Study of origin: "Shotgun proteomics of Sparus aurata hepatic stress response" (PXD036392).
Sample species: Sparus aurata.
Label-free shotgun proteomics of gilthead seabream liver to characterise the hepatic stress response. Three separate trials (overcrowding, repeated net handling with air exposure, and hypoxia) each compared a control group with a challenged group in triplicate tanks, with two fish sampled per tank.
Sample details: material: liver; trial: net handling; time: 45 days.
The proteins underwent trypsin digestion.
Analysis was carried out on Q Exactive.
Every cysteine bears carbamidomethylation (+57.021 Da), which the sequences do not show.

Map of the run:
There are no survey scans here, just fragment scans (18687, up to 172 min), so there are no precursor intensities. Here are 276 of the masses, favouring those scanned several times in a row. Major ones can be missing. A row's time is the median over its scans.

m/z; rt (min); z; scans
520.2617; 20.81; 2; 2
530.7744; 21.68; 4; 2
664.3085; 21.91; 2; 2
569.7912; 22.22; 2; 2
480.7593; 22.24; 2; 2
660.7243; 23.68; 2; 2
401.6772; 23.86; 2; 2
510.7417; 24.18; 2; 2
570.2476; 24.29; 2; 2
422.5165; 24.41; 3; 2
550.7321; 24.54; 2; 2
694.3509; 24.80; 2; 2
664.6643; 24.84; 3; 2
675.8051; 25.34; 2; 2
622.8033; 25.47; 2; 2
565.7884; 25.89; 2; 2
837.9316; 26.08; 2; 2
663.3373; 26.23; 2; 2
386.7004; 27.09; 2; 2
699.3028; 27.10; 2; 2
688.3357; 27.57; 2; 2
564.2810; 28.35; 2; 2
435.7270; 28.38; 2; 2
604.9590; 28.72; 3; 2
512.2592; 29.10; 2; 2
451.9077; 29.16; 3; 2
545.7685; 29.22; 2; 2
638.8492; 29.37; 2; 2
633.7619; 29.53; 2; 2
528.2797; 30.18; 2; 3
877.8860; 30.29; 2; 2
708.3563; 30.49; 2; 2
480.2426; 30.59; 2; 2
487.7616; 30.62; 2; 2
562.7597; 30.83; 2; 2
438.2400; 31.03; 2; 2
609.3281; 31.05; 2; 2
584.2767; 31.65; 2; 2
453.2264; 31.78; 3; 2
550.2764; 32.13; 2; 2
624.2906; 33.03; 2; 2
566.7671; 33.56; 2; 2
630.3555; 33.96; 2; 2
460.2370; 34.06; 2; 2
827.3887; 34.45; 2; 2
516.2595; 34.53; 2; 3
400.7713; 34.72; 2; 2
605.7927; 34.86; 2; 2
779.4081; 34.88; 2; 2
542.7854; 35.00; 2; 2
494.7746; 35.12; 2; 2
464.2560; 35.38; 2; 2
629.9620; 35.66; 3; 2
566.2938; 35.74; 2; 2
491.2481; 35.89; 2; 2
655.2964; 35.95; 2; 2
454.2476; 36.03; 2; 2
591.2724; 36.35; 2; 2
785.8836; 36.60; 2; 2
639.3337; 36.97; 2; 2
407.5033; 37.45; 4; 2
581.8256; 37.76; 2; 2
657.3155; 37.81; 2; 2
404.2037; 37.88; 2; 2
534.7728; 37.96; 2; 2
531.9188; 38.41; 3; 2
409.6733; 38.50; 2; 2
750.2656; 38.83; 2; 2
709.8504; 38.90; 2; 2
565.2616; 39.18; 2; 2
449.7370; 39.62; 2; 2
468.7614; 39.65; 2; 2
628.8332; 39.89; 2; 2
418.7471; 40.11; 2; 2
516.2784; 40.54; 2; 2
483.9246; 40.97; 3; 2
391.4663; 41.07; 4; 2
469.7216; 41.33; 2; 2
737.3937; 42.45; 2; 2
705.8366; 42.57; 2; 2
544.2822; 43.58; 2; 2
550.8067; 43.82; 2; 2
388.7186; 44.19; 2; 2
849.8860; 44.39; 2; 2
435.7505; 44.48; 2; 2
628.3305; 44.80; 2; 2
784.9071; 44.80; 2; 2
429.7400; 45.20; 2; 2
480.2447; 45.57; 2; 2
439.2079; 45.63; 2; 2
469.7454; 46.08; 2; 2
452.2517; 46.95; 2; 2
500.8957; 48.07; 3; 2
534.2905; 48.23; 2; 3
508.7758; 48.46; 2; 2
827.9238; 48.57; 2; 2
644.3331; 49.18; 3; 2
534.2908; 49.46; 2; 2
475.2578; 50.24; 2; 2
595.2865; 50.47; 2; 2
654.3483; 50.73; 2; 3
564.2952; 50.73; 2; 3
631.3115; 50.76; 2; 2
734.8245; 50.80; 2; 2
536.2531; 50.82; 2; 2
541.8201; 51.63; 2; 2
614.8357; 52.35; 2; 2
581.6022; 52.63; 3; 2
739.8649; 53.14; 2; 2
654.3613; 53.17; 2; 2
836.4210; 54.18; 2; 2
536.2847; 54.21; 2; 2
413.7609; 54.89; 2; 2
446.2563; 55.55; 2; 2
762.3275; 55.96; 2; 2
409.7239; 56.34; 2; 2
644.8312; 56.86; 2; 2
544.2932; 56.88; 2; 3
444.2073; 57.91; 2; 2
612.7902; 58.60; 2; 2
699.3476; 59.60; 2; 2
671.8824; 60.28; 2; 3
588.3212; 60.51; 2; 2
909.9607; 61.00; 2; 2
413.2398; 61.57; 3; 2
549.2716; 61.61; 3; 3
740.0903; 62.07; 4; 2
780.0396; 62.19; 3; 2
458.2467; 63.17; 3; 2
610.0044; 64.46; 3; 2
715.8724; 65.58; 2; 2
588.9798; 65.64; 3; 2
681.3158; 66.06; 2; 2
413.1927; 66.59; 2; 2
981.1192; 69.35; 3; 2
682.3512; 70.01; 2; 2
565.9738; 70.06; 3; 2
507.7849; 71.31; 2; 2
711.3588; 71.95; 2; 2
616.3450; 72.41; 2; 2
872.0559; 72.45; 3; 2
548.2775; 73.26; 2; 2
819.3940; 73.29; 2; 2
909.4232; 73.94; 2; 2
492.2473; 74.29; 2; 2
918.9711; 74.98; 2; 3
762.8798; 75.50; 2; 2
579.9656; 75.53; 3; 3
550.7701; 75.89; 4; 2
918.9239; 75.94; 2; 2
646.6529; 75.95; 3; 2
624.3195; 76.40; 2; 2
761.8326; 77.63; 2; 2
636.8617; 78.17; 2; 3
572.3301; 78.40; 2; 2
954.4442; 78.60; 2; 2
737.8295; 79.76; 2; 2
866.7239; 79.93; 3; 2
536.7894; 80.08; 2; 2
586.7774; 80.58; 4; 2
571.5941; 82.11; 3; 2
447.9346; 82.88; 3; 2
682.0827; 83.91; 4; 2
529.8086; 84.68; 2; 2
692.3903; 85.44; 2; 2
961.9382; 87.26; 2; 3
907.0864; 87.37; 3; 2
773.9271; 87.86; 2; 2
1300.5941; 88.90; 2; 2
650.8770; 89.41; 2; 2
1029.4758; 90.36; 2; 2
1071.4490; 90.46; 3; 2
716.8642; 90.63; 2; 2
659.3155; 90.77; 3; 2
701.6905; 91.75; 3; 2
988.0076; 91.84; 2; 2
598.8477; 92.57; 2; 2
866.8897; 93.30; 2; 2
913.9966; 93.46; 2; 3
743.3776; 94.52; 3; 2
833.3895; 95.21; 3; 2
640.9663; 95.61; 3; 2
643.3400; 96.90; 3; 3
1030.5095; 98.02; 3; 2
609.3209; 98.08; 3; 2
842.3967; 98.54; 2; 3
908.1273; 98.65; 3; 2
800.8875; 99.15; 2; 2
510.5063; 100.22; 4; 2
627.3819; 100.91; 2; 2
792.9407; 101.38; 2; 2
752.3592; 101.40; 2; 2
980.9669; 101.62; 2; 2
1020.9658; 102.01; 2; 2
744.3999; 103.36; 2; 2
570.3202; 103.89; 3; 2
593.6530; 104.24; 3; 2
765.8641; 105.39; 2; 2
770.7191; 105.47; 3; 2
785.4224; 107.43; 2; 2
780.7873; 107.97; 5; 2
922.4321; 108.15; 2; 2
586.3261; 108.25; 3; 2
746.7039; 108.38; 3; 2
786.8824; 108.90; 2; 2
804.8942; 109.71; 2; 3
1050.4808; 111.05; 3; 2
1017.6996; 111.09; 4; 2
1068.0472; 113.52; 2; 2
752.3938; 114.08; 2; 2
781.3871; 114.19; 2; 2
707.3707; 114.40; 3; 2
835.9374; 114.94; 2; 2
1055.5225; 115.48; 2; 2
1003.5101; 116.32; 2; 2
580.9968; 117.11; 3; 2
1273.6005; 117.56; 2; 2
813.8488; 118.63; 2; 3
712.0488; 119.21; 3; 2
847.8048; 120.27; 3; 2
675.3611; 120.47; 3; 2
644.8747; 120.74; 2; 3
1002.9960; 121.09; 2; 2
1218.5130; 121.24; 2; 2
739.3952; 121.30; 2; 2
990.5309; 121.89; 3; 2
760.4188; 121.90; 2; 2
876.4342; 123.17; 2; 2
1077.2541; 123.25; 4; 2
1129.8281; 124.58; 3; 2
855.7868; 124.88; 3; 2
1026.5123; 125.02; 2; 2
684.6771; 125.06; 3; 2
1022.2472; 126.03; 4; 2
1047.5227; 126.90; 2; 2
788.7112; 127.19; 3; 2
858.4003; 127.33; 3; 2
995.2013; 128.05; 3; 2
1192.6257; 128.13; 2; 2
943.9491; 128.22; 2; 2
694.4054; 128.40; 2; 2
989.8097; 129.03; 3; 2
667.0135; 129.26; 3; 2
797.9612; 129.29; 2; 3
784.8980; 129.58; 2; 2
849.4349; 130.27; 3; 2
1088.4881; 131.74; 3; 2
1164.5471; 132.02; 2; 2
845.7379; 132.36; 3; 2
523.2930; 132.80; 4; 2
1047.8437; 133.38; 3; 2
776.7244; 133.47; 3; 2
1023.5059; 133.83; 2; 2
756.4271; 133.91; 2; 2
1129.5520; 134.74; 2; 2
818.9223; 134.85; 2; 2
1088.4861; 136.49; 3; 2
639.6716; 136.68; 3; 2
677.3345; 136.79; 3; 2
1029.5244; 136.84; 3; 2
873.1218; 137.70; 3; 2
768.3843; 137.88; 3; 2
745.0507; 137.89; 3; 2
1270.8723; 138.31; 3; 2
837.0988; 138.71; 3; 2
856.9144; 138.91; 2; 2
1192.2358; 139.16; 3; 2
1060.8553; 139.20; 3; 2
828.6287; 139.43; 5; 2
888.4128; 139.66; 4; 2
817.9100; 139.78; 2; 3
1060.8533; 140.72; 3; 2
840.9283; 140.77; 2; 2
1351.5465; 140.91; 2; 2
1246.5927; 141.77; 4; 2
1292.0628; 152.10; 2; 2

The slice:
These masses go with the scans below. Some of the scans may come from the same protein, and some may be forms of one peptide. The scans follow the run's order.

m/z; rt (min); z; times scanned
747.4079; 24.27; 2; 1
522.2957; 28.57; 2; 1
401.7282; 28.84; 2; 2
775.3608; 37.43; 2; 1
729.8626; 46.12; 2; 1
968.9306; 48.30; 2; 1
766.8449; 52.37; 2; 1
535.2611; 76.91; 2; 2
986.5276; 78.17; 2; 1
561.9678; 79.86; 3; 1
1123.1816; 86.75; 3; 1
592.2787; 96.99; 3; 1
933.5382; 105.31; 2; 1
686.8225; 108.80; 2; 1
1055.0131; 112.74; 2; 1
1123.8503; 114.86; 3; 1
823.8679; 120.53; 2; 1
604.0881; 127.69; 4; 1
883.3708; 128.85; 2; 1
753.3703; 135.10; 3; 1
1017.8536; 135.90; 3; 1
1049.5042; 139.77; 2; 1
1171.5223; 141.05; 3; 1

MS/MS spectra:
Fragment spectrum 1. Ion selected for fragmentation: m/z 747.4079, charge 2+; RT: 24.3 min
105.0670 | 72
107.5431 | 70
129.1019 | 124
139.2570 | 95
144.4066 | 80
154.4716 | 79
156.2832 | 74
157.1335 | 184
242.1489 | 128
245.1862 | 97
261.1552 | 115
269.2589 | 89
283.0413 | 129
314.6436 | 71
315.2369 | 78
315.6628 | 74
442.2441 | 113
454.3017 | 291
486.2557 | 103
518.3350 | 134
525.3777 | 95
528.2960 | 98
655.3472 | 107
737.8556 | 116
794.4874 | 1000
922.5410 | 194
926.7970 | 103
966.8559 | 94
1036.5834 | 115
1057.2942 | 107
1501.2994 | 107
Identified fragments:
- 129.1019: y1-18
- 157.1335: a2
- 242.1489: b3
- 454.3017: y4
- 655.3472: y12^2+
- 794.4874: y7
- 922.5410: y8
- 1036.5834: y9
Possible sequences:
#1 ALGESNQPSRPPLK	high
Source protein: Transmembrane protein 214 (TMEM214, A0A671U0S2)

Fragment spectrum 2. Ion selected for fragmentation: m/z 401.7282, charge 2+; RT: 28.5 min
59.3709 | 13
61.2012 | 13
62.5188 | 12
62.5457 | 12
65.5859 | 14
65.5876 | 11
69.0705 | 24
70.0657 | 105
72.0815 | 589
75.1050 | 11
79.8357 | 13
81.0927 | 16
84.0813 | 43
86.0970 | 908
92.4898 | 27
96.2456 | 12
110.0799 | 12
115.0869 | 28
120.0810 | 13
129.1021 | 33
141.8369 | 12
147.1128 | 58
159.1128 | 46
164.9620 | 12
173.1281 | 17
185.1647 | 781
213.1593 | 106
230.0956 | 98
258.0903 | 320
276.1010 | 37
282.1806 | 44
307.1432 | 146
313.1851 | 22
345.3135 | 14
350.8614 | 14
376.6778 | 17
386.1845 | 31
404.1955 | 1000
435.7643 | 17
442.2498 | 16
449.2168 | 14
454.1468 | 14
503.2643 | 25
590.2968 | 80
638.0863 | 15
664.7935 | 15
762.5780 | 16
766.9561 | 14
Identified fragments:
- 70.0657: imm(P)
- 72.0815: imm(V)
- 84.0813: imm(K-17)
- 86.0970: imm(L/I)
- 129.1021: y1-18
- 147.1128: y1
- 185.1647: a2
- 213.1593: b2
- 230.0956: PC-28 internal
- 258.0903: PC internal
- 282.1806: b3-18
- 307.1432: y2
- 386.1845: y3-18
- 404.1955: y3
- 503.2643: y4
- 590.2968: y5
Possible sequences:
#1 VISVPCK	very high
Source protein: a variant or close relative of Methanethiol oxidase (SELENBP1, A0A671U4Y0)

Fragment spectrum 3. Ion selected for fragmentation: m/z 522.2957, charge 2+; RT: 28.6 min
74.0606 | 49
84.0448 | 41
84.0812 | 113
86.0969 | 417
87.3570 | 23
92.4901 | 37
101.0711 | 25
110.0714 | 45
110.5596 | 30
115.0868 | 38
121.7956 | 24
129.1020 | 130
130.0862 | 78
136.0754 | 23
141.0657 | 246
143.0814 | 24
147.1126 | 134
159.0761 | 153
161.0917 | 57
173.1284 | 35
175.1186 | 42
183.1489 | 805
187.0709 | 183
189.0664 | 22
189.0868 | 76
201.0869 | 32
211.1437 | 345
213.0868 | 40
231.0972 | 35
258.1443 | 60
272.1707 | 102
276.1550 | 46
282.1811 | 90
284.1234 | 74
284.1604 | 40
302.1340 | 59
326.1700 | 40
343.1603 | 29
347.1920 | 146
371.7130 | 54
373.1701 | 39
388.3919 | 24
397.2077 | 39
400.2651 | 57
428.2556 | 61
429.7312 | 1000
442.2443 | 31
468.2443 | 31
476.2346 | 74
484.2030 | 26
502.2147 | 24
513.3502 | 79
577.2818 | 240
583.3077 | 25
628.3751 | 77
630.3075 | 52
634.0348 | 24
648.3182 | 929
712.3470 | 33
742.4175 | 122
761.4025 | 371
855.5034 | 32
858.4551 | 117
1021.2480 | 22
Identified fragments:
- 74.0606: a1
- 84.0812: imm(K-17)
- 86.0969: imm(L/I)
- 161.0917: a2
- 175.1186: y1
- 189.0868: b2
- 272.1707: y2
- 284.1604: b3-18
- 371.7130: y6^2+
- 400.2651: y3
- 428.2556: y7^2+
- 513.3502: y4
- 628.3751: y5
- 742.4175: y6
- 855.5034: y7
Possible sequences:
#1 TSINDLKPR	very high
Source protein: Fibrinogen beta chain (fgb, A0A671UJ46)
Further peaks fit a co-eluting peptide: ADPLATEAEK (2+), giving y1 147.1126, b2 187.0709, y2 276.1550, b3 284.1234, y3 347.1920, b4 397.2077, b5 468.2443, y4 476.2346, y5 577.2818, y6 648.3182, y7 761.4025, y8 858.4551

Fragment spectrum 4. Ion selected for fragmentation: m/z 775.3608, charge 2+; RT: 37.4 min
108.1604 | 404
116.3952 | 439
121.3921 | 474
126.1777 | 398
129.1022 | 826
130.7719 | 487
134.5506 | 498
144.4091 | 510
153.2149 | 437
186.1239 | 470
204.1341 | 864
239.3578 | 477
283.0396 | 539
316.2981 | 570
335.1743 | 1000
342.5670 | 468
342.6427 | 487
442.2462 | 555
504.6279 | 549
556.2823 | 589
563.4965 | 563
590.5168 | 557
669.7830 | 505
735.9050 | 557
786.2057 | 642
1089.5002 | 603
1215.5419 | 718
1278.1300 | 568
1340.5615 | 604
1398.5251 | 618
Identified fragments:
- 129.1022: y1-18
- 186.1239: y2-18
- 204.1341: y2
- 335.1743: y3
- 556.2823: b5
- 1215.5419: b11
Possible sequences:
#1 DNGIRPSSMEQMGK	low
Source protein: Trifunctional enzyme subunit beta, mitochondrial (HADHB, A0A671VLM2), if the peptide is right

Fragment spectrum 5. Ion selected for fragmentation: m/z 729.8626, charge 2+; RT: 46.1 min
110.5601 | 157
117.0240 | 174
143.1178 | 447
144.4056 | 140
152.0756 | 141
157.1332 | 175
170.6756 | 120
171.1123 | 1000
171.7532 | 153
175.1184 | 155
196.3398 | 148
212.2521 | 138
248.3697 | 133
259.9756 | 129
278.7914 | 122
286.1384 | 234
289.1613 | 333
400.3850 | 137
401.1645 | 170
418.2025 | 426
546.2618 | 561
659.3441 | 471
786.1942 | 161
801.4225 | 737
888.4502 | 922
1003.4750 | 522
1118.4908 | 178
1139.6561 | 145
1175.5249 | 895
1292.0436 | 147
Identified fragments:
- 143.1178: a2
- 171.1123: b2
- 175.1184: y1
- 286.1384: LGD internal
- 289.1613: y2
- 401.1645: LGDD internal
- 418.2025: y3
- 546.2618: y4
- 659.3441: y5
- 801.4225: y7
- 888.4502: y8
- 1003.4750: y9
- 1175.5249: y11
Possible sequences:
#1 VALGDDSAAIQENR	very high
Source protein: Aspartate aminotransferase (GOT1, A0A671WT87)

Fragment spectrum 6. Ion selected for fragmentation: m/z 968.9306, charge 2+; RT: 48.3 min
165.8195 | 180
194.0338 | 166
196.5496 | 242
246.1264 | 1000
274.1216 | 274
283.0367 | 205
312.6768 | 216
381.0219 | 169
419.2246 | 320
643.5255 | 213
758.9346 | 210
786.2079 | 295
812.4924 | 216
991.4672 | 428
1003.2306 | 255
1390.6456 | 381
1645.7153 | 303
Identified fragments:
- 246.1264: a2
- 274.1216: b2
- 419.2246: y5
- 991.4672: y10
- 1390.6456: y14
- 1645.7153: y17-18
Possible sequences:
#1 CIEGSGDQVDTNELSGGAK	low
Source protein: a variant or close relative of Dynamin-2 (LOC115580325, A0A671X3G6), if the peptide is right

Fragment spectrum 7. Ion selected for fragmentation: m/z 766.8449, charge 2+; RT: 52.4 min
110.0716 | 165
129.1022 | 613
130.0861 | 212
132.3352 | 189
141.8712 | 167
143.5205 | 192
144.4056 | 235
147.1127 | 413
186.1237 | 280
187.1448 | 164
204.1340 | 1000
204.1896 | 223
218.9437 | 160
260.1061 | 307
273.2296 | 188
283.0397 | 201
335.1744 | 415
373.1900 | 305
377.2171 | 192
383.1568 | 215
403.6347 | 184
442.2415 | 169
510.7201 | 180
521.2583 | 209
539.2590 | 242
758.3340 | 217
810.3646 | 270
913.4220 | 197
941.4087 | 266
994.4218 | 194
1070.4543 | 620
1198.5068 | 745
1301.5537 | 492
Identified fragments:
- 129.1022: y1-18
- 130.0861: y1-17
- 147.1127: y1
- 186.1237: y2-18
- 204.1340: y2
- 260.1061: QM internal
- 335.1744: y3
- 383.1568: b4
- 539.2590: b5
- 758.3340: p-17^2+
- 810.3646: b8
- 913.4220: a9
- 941.4087: b9
- 994.4218: y9
- 1070.4543: b10
- 1198.5068: b11
Possible sequences:
#1 DN[-17.0265]GIRPSSMEQMGK	moderate
Source protein: Trifunctional enzyme subunit beta, mitochondrial (HADHB, A0A671VLM2), if the peptide is right

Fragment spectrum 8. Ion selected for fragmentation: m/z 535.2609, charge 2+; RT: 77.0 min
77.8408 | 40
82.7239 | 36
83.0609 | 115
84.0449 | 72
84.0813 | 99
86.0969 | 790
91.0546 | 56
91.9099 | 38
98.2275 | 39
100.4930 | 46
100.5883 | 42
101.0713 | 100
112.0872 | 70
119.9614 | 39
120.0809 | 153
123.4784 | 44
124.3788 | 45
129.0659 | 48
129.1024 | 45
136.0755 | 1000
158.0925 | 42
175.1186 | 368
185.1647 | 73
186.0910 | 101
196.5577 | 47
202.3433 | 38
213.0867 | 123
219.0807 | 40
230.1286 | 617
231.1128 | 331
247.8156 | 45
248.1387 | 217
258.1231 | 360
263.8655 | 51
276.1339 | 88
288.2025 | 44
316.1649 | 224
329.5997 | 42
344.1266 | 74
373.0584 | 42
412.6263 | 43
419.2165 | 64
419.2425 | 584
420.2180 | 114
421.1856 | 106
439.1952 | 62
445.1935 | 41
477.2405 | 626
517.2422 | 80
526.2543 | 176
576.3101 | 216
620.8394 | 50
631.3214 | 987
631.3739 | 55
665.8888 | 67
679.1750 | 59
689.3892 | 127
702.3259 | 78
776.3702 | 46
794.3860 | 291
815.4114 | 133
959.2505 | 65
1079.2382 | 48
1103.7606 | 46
Identified fragments:
- 84.0449: imm(Q-17)
- 86.0969: imm(L/I)
- 101.0713: a1
- 112.0872: imm(R-17)
- 120.0809: imm(F)
- 136.0755: imm(Y)
- 158.0925: y1-17
- 175.1186: y1
- 213.0867: PD internal
- 248.1387: a2
- 258.1231: b2-18
- 276.1339: b2
- 288.2025: y2
- 316.1649: y5^2+
- 344.1266: PDM internal
- 419.2425: y3
- 421.1856: b3-18
- 439.1952: b3
- 517.2422: y4-17
- 526.2543: p-18^2+
- 631.3214: y5
- 776.3702: y6-18
- 794.3860: y6
Possible sequences:
#1 QFYPDMIR	very high
Source protein: Methanethiol oxidase (SELENBP1, A0A671U4Y0)
Further peaks fit a co-eluting peptide: KTDIDEIVLVGGSTR (3+), giving y4 420.2180, y5 477.2405, y6 576.3101, y7 689.3892, b6 702.3259, b7 815.4114

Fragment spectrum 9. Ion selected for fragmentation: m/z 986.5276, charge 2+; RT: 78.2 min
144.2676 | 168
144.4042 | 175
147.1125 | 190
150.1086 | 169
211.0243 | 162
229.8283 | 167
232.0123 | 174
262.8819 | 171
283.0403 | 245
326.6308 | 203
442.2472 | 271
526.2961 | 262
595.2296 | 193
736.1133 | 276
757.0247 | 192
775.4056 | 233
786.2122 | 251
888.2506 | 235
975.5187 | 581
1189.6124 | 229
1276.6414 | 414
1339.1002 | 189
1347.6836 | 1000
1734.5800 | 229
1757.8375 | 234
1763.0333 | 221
Identified fragments:
- 526.2961: b5
- 775.4056: y8
- 975.5187: y10
- 1189.6124: y12
- 1276.6414: y13
- 1347.6836: y14
Possible sequences:
#1 LVANQVASDVSLTGGSAVQR	high
Source protein: Protein sel-1 homolog 1 (SEL1L, A0A671YDA7)

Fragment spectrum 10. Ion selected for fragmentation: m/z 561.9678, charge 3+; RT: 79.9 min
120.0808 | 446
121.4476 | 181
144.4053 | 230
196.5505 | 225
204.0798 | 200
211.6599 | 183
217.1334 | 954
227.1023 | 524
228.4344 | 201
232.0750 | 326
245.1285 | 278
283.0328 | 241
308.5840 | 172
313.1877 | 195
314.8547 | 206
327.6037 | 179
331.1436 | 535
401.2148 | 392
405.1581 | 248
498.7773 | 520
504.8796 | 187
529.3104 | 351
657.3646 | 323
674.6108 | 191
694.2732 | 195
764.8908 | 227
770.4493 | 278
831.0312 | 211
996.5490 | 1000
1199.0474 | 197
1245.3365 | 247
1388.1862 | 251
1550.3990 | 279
Identified fragments:
- 120.0808: imm(F)
- 204.0798: CA-28 internal
- 217.1334: a2
- 227.1023: PE internal
- 232.0750: CA internal
- 245.1285: b2
- 331.1436: CAV internal
- 401.2148: y3
- 405.1581: b3
- 498.7773: y8^2+
- 529.3104: y4
- 657.3646: y5
- 770.4493: y6
- 996.5490: y8
Possible sequences:
#1 PFCAVLPEIQKPER	very high
Source protein: Protein transport protein SEC61 subunit alpha (SEC61A1, A0A671W4K6)

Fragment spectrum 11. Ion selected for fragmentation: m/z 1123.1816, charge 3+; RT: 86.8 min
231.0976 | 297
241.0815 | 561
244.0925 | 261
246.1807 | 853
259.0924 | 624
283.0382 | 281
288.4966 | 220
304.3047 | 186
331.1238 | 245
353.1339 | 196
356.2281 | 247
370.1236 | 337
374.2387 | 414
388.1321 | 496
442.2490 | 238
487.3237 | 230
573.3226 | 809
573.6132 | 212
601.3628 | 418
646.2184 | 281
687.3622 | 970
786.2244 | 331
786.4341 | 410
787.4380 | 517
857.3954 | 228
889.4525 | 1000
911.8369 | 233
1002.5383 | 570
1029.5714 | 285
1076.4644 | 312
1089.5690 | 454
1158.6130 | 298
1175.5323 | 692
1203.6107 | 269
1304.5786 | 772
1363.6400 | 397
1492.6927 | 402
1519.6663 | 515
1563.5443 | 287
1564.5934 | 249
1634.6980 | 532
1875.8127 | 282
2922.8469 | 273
Identified fragments:
- 231.0976: EE-28 internal
- 241.0815: EE-18 internal
- 244.0925: NE internal
- 246.1807: y2
- 259.0924: EE internal
- 331.1238: SQD internal
- 356.2281: y3-18
- 374.2387: y3
- 487.3237: y4
- 601.3628: y5
- 889.4525: y7
- 1002.5383: y8
- 1076.4644: b9
- 1089.5690: y9
- 1175.5323: b10
- 1203.6107: y10
- 1304.5786: b11
- 1363.6400: y11
- 1492.6927: y12
- 1519.6663: b13
- 1634.6980: b14
Possible sequences:
#1 VTNEEMRDTVESQDLQECNSLCQNLQVK	very high
Source protein: Transmembrane protein 214 (TMEM214, A0A671U0S2)

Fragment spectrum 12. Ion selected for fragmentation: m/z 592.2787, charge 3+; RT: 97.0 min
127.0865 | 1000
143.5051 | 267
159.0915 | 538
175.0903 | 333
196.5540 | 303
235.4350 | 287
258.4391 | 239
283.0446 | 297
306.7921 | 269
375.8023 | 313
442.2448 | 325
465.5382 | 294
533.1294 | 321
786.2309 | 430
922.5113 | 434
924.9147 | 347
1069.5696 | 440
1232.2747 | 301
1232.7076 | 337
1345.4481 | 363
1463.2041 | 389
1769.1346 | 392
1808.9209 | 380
Identified fragments:
- 159.0915: imm(W)
- 175.0903: a2
- 922.5113: y8
- 1069.5696: y9
Possible sequences:
#1 AMDSDWFGQTYLGRK	low
Source protein: Trifunctional enzyme subunit beta, mitochondrial (HADHB, A0A671VLM2), if the peptide is right

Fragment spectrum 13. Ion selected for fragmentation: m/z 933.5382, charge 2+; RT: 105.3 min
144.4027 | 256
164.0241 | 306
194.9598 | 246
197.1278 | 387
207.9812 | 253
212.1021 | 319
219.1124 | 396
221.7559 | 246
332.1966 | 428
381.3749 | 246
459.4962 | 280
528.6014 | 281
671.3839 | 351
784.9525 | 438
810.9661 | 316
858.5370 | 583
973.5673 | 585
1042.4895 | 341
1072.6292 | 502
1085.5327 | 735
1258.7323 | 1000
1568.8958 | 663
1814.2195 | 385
Identified fragments:
- 197.1278: b2
- 212.1021: PN internal
- 784.9525: y14^2+
- 858.5370: y7
- 973.5673: y8
- 1072.6292: y9
- 1258.7323: y11
- 1568.8958: y14
Possible sequences:
#1 VPTPNVSVVDLTVRLEK	high
Source protein: Glyceraldehyde-3-phosphate dehydrogenase (GAPDH, A0A671WIK2)

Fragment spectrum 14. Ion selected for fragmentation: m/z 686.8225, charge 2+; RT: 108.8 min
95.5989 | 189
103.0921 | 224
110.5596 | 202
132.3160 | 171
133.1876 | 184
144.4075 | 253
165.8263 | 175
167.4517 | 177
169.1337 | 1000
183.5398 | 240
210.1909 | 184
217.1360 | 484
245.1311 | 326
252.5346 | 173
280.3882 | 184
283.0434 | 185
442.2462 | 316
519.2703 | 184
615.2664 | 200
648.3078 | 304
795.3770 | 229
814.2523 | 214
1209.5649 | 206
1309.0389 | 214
Identified fragments:
- 217.1360: a2
- 245.1311: b2
- 648.3078: y7
- 795.3770: y8
Possible sequences:
#1 LMAFDFGAAGNMK	high
Source protein: Lipase (LIPA, A0A671XFV7)

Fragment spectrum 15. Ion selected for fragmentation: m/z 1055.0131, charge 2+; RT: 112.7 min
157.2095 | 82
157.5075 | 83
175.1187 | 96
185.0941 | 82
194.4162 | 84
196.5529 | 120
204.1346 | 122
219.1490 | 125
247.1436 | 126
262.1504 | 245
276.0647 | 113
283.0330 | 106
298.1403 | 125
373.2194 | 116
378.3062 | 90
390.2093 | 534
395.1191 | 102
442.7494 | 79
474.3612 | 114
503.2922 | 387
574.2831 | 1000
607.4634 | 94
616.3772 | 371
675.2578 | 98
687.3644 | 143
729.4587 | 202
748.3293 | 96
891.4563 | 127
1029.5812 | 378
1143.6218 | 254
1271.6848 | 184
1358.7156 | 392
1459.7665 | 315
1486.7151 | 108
Identified fragments:
- 175.1187: y1
- 219.1490: a2
- 247.1436: b2
- 262.1504: y2
- 276.0647: CD internal
- 390.2093: y3
- 503.2922: y4
- 616.3772: y5
- 729.4587: y6
- 1029.5812: y9
- 1143.6218: y10
- 1271.6848: y11
- 1358.7156: y12
- 1459.7665: y13
Possible sequences:
#1 VFCDQTSQNGGWLLIQSR	very high
Source protein: Fibrinogen beta chain (fgb, A0A671UJ46)

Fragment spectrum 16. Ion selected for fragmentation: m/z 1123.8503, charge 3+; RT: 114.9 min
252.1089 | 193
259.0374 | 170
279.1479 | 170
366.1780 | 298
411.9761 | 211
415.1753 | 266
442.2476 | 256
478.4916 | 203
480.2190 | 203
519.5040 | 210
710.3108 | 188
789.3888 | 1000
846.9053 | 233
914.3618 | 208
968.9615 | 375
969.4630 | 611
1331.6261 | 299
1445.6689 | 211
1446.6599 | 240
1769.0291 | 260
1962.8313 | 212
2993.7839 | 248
Identified fragments:
- 252.1089: HN internal
- 366.1780: b3
- 415.1753: y3-17
- 480.2190: b4
- 710.3108: b6
- 789.3888: y13^2+
- 846.9053: y14^2+
- 968.9615: y16^2+
- 969.4630: y16^2+ iso1
- 1445.6689: y24^2+
Possible sequences:
#1 LDHNTEFFTEAQPFN[+0.9840]GRPNSMQVYIPCR	high
Source protein: 1,4-alpha-glucan branching enzyme (GBE1, A0A671V463)

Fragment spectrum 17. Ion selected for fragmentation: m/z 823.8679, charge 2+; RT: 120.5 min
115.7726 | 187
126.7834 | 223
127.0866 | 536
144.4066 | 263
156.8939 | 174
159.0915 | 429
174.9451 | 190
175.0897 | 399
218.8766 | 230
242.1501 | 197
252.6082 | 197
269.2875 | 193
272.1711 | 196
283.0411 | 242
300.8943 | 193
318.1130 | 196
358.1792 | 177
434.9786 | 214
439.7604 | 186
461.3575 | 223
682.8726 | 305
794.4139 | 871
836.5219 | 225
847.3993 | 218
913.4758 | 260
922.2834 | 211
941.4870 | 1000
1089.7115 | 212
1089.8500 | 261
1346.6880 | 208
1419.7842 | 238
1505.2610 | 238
Identified fragments:
- 159.0915: imm(W)
- 175.0897: a2
- 318.1130: b3
- 794.4139: y7
- 941.4870: y8
Possible sequences:
#1 AMDSDWFGQTYLGR	low
Source protein: Trifunctional enzyme subunit beta, mitochondrial (HADHB, A0A671VLM2), if the peptide is right

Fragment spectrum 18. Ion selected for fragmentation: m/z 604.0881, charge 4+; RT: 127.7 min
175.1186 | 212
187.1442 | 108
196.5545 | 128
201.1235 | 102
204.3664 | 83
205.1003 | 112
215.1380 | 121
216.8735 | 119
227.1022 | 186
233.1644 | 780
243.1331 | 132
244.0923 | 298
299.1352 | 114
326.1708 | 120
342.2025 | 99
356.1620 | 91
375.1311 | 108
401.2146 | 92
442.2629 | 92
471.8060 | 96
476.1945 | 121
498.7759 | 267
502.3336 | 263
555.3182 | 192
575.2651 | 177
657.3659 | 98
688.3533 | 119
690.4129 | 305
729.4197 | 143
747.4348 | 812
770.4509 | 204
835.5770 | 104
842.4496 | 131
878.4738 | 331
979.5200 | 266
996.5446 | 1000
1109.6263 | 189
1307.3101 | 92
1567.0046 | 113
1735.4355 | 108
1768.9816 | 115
Compared with scan 10, the neutral mass is about 729.44 Da heavier. The peaks in common include scan 10's y3, y5, y6, y8 and y8^2+.
Identified fragments:
- 175.1186: y1
- 215.1380: LE-28 internal
- 227.1022: PE internal
- 233.1644: a2
- 243.1331: LE internal
- 342.2025: LEV internal
- 401.2146: y3
- 476.1945: PFCA internal
- 498.7759: y8^2+
- 555.3182: y9^2+
- 575.2651: PFCAV internal
- 657.3659: y5
- 770.4509: y6
- 842.4496: y14^2+
- 979.5200: y8-17
- 996.5446: y8
- 1109.6263: y9
Possible sequences:
#1 FLEVIKPFCAVLPEIQKPER	high
Source protein: Protein transport protein SEC61 subunit alpha (SEC61A1, A0A671W4K6)
Further peaks fit a co-eluting peptide: GGEMIETLTMGSTTLIR (3+), giving b3 244.0923, b4 375.1311, y4 502.3336, y6 690.4129, y7 747.4348, y8 878.4738

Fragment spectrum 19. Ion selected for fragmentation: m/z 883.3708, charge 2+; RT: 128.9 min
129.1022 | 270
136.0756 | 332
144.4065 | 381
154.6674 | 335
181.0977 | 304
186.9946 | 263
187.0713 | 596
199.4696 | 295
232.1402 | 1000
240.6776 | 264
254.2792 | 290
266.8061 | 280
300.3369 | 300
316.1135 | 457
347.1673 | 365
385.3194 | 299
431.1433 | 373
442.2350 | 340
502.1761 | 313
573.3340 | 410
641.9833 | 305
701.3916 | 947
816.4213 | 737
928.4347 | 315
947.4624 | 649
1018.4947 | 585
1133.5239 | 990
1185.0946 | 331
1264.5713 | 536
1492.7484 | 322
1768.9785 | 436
Identified fragments:
- 187.0713: b2
- 232.1402: y2
- 316.1135: b3
- 347.1673: y3
- 431.1433: b4
- 442.2350: y4-18
- 502.1761: b5
- 573.3340: y5
- 701.3916: y7
- 816.4213: y8
- 947.4624: y9
- 1018.4947: y10
- 1133.5239: y11
- 1264.5713: y12
Possible sequences:
#1 DAEDAMDAMDGALLDGR	very high
Source protein: Serine and arginine rich splicing factor 2a (srsf2a, A0A671X6W4)

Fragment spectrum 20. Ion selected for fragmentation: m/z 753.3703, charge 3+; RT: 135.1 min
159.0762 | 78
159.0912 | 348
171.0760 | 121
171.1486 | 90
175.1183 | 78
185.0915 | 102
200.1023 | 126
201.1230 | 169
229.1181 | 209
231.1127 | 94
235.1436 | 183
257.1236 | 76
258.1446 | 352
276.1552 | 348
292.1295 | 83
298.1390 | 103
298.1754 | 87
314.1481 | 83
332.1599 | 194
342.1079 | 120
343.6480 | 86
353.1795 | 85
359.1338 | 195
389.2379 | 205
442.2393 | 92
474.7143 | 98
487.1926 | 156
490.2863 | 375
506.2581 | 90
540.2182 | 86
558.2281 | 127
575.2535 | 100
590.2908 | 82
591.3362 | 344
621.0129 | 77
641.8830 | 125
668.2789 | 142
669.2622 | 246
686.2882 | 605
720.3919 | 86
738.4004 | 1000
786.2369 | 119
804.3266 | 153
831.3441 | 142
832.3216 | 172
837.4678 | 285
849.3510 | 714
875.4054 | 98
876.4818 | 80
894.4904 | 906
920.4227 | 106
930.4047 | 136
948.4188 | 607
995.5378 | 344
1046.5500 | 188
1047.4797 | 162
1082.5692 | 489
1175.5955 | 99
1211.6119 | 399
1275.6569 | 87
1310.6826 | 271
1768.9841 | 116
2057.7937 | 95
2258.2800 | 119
Identified fragments:
- 159.0762: TG internal
- 159.0912: imm(W)
- 200.1023: AQ internal
- 201.1230: VE-28 internal
- 229.1181: VE internal
- 257.1236: GAQ internal
- 258.1446: y2-18
- 276.1552: y2
- 292.1295: QY internal
- 359.1338: b3
- 389.2379: y3
- 487.1926: b5
- 490.2863: y4
- 540.2182: b6-18
- 558.2281: b6
- 591.3362: y5
- 668.2789: b7-18
- 669.2622: b7-17
- 686.2882: b7
- 720.3919: y6-18
- 738.4004: y6
- 831.3441: b8-18
- 832.3216: b8-17
- 837.4678: y7
- 849.3510: b8
- 876.4818: y8-18
- 894.4904: y8
- 920.4227: a9
- 930.4047: b9-18
- 948.4188: b9
- 995.5378: y9
- 1047.4797: b10
- 1082.5692: y10
- 1211.6119: y11
- 1310.6826: y12
Possible sequences:
#1 WGDAGAQYVVESTGVFTTIEK	very high
Source protein: Glyceraldehyde-3-phosphate dehydrogenase (GAPDH, A0A671WIK2)

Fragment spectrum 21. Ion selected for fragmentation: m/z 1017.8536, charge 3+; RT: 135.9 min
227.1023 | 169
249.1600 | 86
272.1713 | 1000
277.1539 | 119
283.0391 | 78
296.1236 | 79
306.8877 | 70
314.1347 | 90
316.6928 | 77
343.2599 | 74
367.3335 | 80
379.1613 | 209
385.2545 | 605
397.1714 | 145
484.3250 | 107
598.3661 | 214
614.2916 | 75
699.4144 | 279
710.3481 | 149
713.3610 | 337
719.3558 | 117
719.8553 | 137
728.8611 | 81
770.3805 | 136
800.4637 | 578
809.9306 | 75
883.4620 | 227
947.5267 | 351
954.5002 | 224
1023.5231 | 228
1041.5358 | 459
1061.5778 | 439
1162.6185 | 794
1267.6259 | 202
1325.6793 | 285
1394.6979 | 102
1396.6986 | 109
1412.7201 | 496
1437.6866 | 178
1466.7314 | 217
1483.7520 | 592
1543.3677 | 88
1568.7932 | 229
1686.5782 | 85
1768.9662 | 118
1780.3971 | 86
Identified fragments:
- 227.1023: PE internal
- 249.1600: a2
- 272.1713: y2
- 277.1539: b2
- 296.1236: SPE-18 internal
- 314.1347: SPE internal
- 379.1613: YTN internal
- 385.2545: y3
- 484.3250: y4
- 598.3661: y5
- 614.2916: b5
- 699.4144: y6
- 713.3610: b6
- 719.3558: b14-18^2+
- 719.8553: b14-18^2+ iso1
- 770.3805: b7
- 800.4637: y7
- 883.4620: b8
- 947.5267: y8
- 954.5002: b9
- 1023.5231: b10-18
- 1041.5358: b10
- 1061.5778: y9
- 1162.6185: y10
- 1267.6259: b12
- 1325.6793: y11
- 1394.6979: y12-18
- 1412.7201: y12
- 1437.6866: b14-18
- 1466.7314: y13-17
- 1483.7520: y13
- 1568.7932: b15
Possible sequences:
#1 IYEAHVGIASPESTIASYTNFTTNVLPR	very high
Source protein: 1,4-alpha-glucan branching enzyme (GBE1, A0A671V463)

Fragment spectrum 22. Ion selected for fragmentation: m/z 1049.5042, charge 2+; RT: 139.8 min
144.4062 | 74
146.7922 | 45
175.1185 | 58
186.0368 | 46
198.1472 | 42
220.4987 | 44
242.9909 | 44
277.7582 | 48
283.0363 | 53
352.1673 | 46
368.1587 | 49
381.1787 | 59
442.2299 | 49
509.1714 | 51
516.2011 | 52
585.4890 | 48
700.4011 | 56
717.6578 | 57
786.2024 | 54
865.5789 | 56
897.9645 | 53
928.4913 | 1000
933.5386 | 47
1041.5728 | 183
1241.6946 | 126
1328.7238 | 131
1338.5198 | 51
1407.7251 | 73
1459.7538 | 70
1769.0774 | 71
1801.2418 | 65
Identified fragments:
- 175.1185: y1
- 700.4011: y6
- 928.4913: y8
- 1041.5728: y9
- 1241.6946: y11
- 1328.7238: y12
- 1459.7538: y13
Possible sequences:
#1 EMYTNMSSLIPMTPVIDR	high
Source protein: 1,4-alpha-glucan branching enzyme (GBE1, A0A671V463)

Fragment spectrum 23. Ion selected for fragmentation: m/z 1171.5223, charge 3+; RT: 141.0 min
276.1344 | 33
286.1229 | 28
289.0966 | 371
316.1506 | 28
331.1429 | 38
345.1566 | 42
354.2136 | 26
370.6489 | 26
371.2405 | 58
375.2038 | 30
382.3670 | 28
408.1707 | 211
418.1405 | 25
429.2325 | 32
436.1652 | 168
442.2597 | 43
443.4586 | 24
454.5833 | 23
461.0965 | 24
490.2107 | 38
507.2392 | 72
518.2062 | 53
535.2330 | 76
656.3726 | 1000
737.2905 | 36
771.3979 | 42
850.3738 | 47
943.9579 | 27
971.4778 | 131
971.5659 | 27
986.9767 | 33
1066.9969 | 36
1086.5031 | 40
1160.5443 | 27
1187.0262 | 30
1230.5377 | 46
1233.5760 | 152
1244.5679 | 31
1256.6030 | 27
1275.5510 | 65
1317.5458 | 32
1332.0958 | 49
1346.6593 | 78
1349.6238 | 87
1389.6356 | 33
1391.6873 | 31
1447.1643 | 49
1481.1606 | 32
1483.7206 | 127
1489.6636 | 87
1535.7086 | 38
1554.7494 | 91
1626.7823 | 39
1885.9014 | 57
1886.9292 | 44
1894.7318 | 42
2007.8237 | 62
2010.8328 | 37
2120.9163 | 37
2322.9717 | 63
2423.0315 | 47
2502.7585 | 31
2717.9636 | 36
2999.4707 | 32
Identified fragments:
- 276.1344: AGF internal
- 289.0966: b3
- 316.1506: SDL internal
- 354.2136: y3-17
- 371.2405: y3
- 375.2038: AGFV internal
- 408.1707: a4
- 418.1405: CQE internal
- 429.2325: SDLL internal
- 436.1652: b4
- 507.2392: a5
- 535.2330: b5
- 656.3726: y6
- 737.2905: b7
- 771.3979: y7
- 850.3738: b8
- 971.4778: y9
- 986.9767: y18^2+
- 1066.9969: y19^2+
- 1086.5031: y10
- 1187.0262: y21-17^2+
- 1233.5760: y11
- 1275.5510: y22^2+
- 1332.0958: y23^2+
- 1346.6593: y12
- 1481.1606: y26-17^2+
- 1483.7206: y13
- 1489.6636: y26^2+
- 1554.7494: y14
- 1885.9014: y17
Possible sequences:
#1 CAGFVSDLLCQECSPYAAHLFDAEDPSTPVR	very high
Source protein: HHIP like 1 (HHIPL1, A0A671XGL2)

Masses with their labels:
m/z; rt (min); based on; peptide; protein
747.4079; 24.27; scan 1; ALGESNQPSRPPLK; TMEM214
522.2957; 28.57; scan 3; TSINDLKPR; fgb
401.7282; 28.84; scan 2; VISVPCK; a variant or close relative of SELENBP1
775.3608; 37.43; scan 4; DNGIRPSSMEQMGK (uncertain); HADHB, if the peptide is right
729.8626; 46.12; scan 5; VALGDDSAAIQENR; GOT1
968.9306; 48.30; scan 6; CIEGSGDQVDTNELSGGAK (uncertain); a variant or close relative of Dynamin-2 (A0A671X3G6), if the peptide is right
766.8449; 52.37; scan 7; DN[-17.0265]GIRPSSMEQMGK (uncertain); HADHB, if the peptide is right
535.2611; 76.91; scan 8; QFYPDMIR; SELENBP1
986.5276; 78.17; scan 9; LVANQVASDVSLTGGSAVQR; SEL1L
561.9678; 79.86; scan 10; PFCAVLPEIQKPER; SEC61A1
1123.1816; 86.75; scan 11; VTNEEMRDTVESQDLQECNSLCQNLQVK; TMEM214
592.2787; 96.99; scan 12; AMDSDWFGQTYLGRK (uncertain); HADHB, if the peptide is right
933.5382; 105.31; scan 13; VPTPNVSVVDLTVRLEK; GAPDH
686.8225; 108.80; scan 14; LMAFDFGAAGNMK; LIPA
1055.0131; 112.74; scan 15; VFCDQTSQNGGWLLIQSR; fgb
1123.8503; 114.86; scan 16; LDHNTEFFTEAQPFN[+0.9840]GRPNSMQVYIPCR; GBE1
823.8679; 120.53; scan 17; AMDSDWFGQTYLGR (uncertain); HADHB, if the peptide is right
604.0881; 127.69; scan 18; FLEVIKPFCAVLPEIQKPER; SEC61A1
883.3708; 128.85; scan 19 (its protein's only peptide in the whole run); DAEDAMDAMDGALLDGR; srsf2a (rests on one peptide)
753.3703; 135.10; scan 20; WGDAGAQYVVESTGVFTTIEK; GAPDH
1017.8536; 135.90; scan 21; IYEAHVGIASPESTIASYTNFTTNVLPR; GBE1
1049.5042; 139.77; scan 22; EMYTNMSSLIPMTPVIDR; GBE1
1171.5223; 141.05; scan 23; CAGFVSDLLCQECSPYAAHLFDAEDPSTPVR; HHIPL1

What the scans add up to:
- Scans 1 and 11: 2 peptides of Transmembrane protein 214 (TMEM214, A0A671U0S2). These scans cover residues 41-54 and 443-470 of its 685 residues.
- Scans 2 and 8: 2 peptides of Methanethiol oxidase (SELENBP1, A0A671U4Y0) or of its close relatives.
- Scans 3 and 15: 2 peptides of Fibrinogen beta chain (fgb, A0A671UJ46). These scans cover residues 127-135 and 270-287 of its 493 residues.
- Scans 10 and 18: 2 peptides of Protein transport protein SEC61 subunit alpha (SEC61A1, A0A671W4K6). These scans cover residues 5-24 of its 476 residues.
- Scans 13 and 20: 2 peptides of Glyceraldehyde-3-phosphate dehydrogenase (GAPDH, A0A671WIK2). These scans cover residues 85-105 and 233-249 of its 333 residues.
- Scans 16, 21 and 22: 3 peptides of 1,4-alpha-glucan branching enzyme (GBE1, A0A671V463). These scans cover residues 184-211, 483-500 and 648-675 of its 689 residues.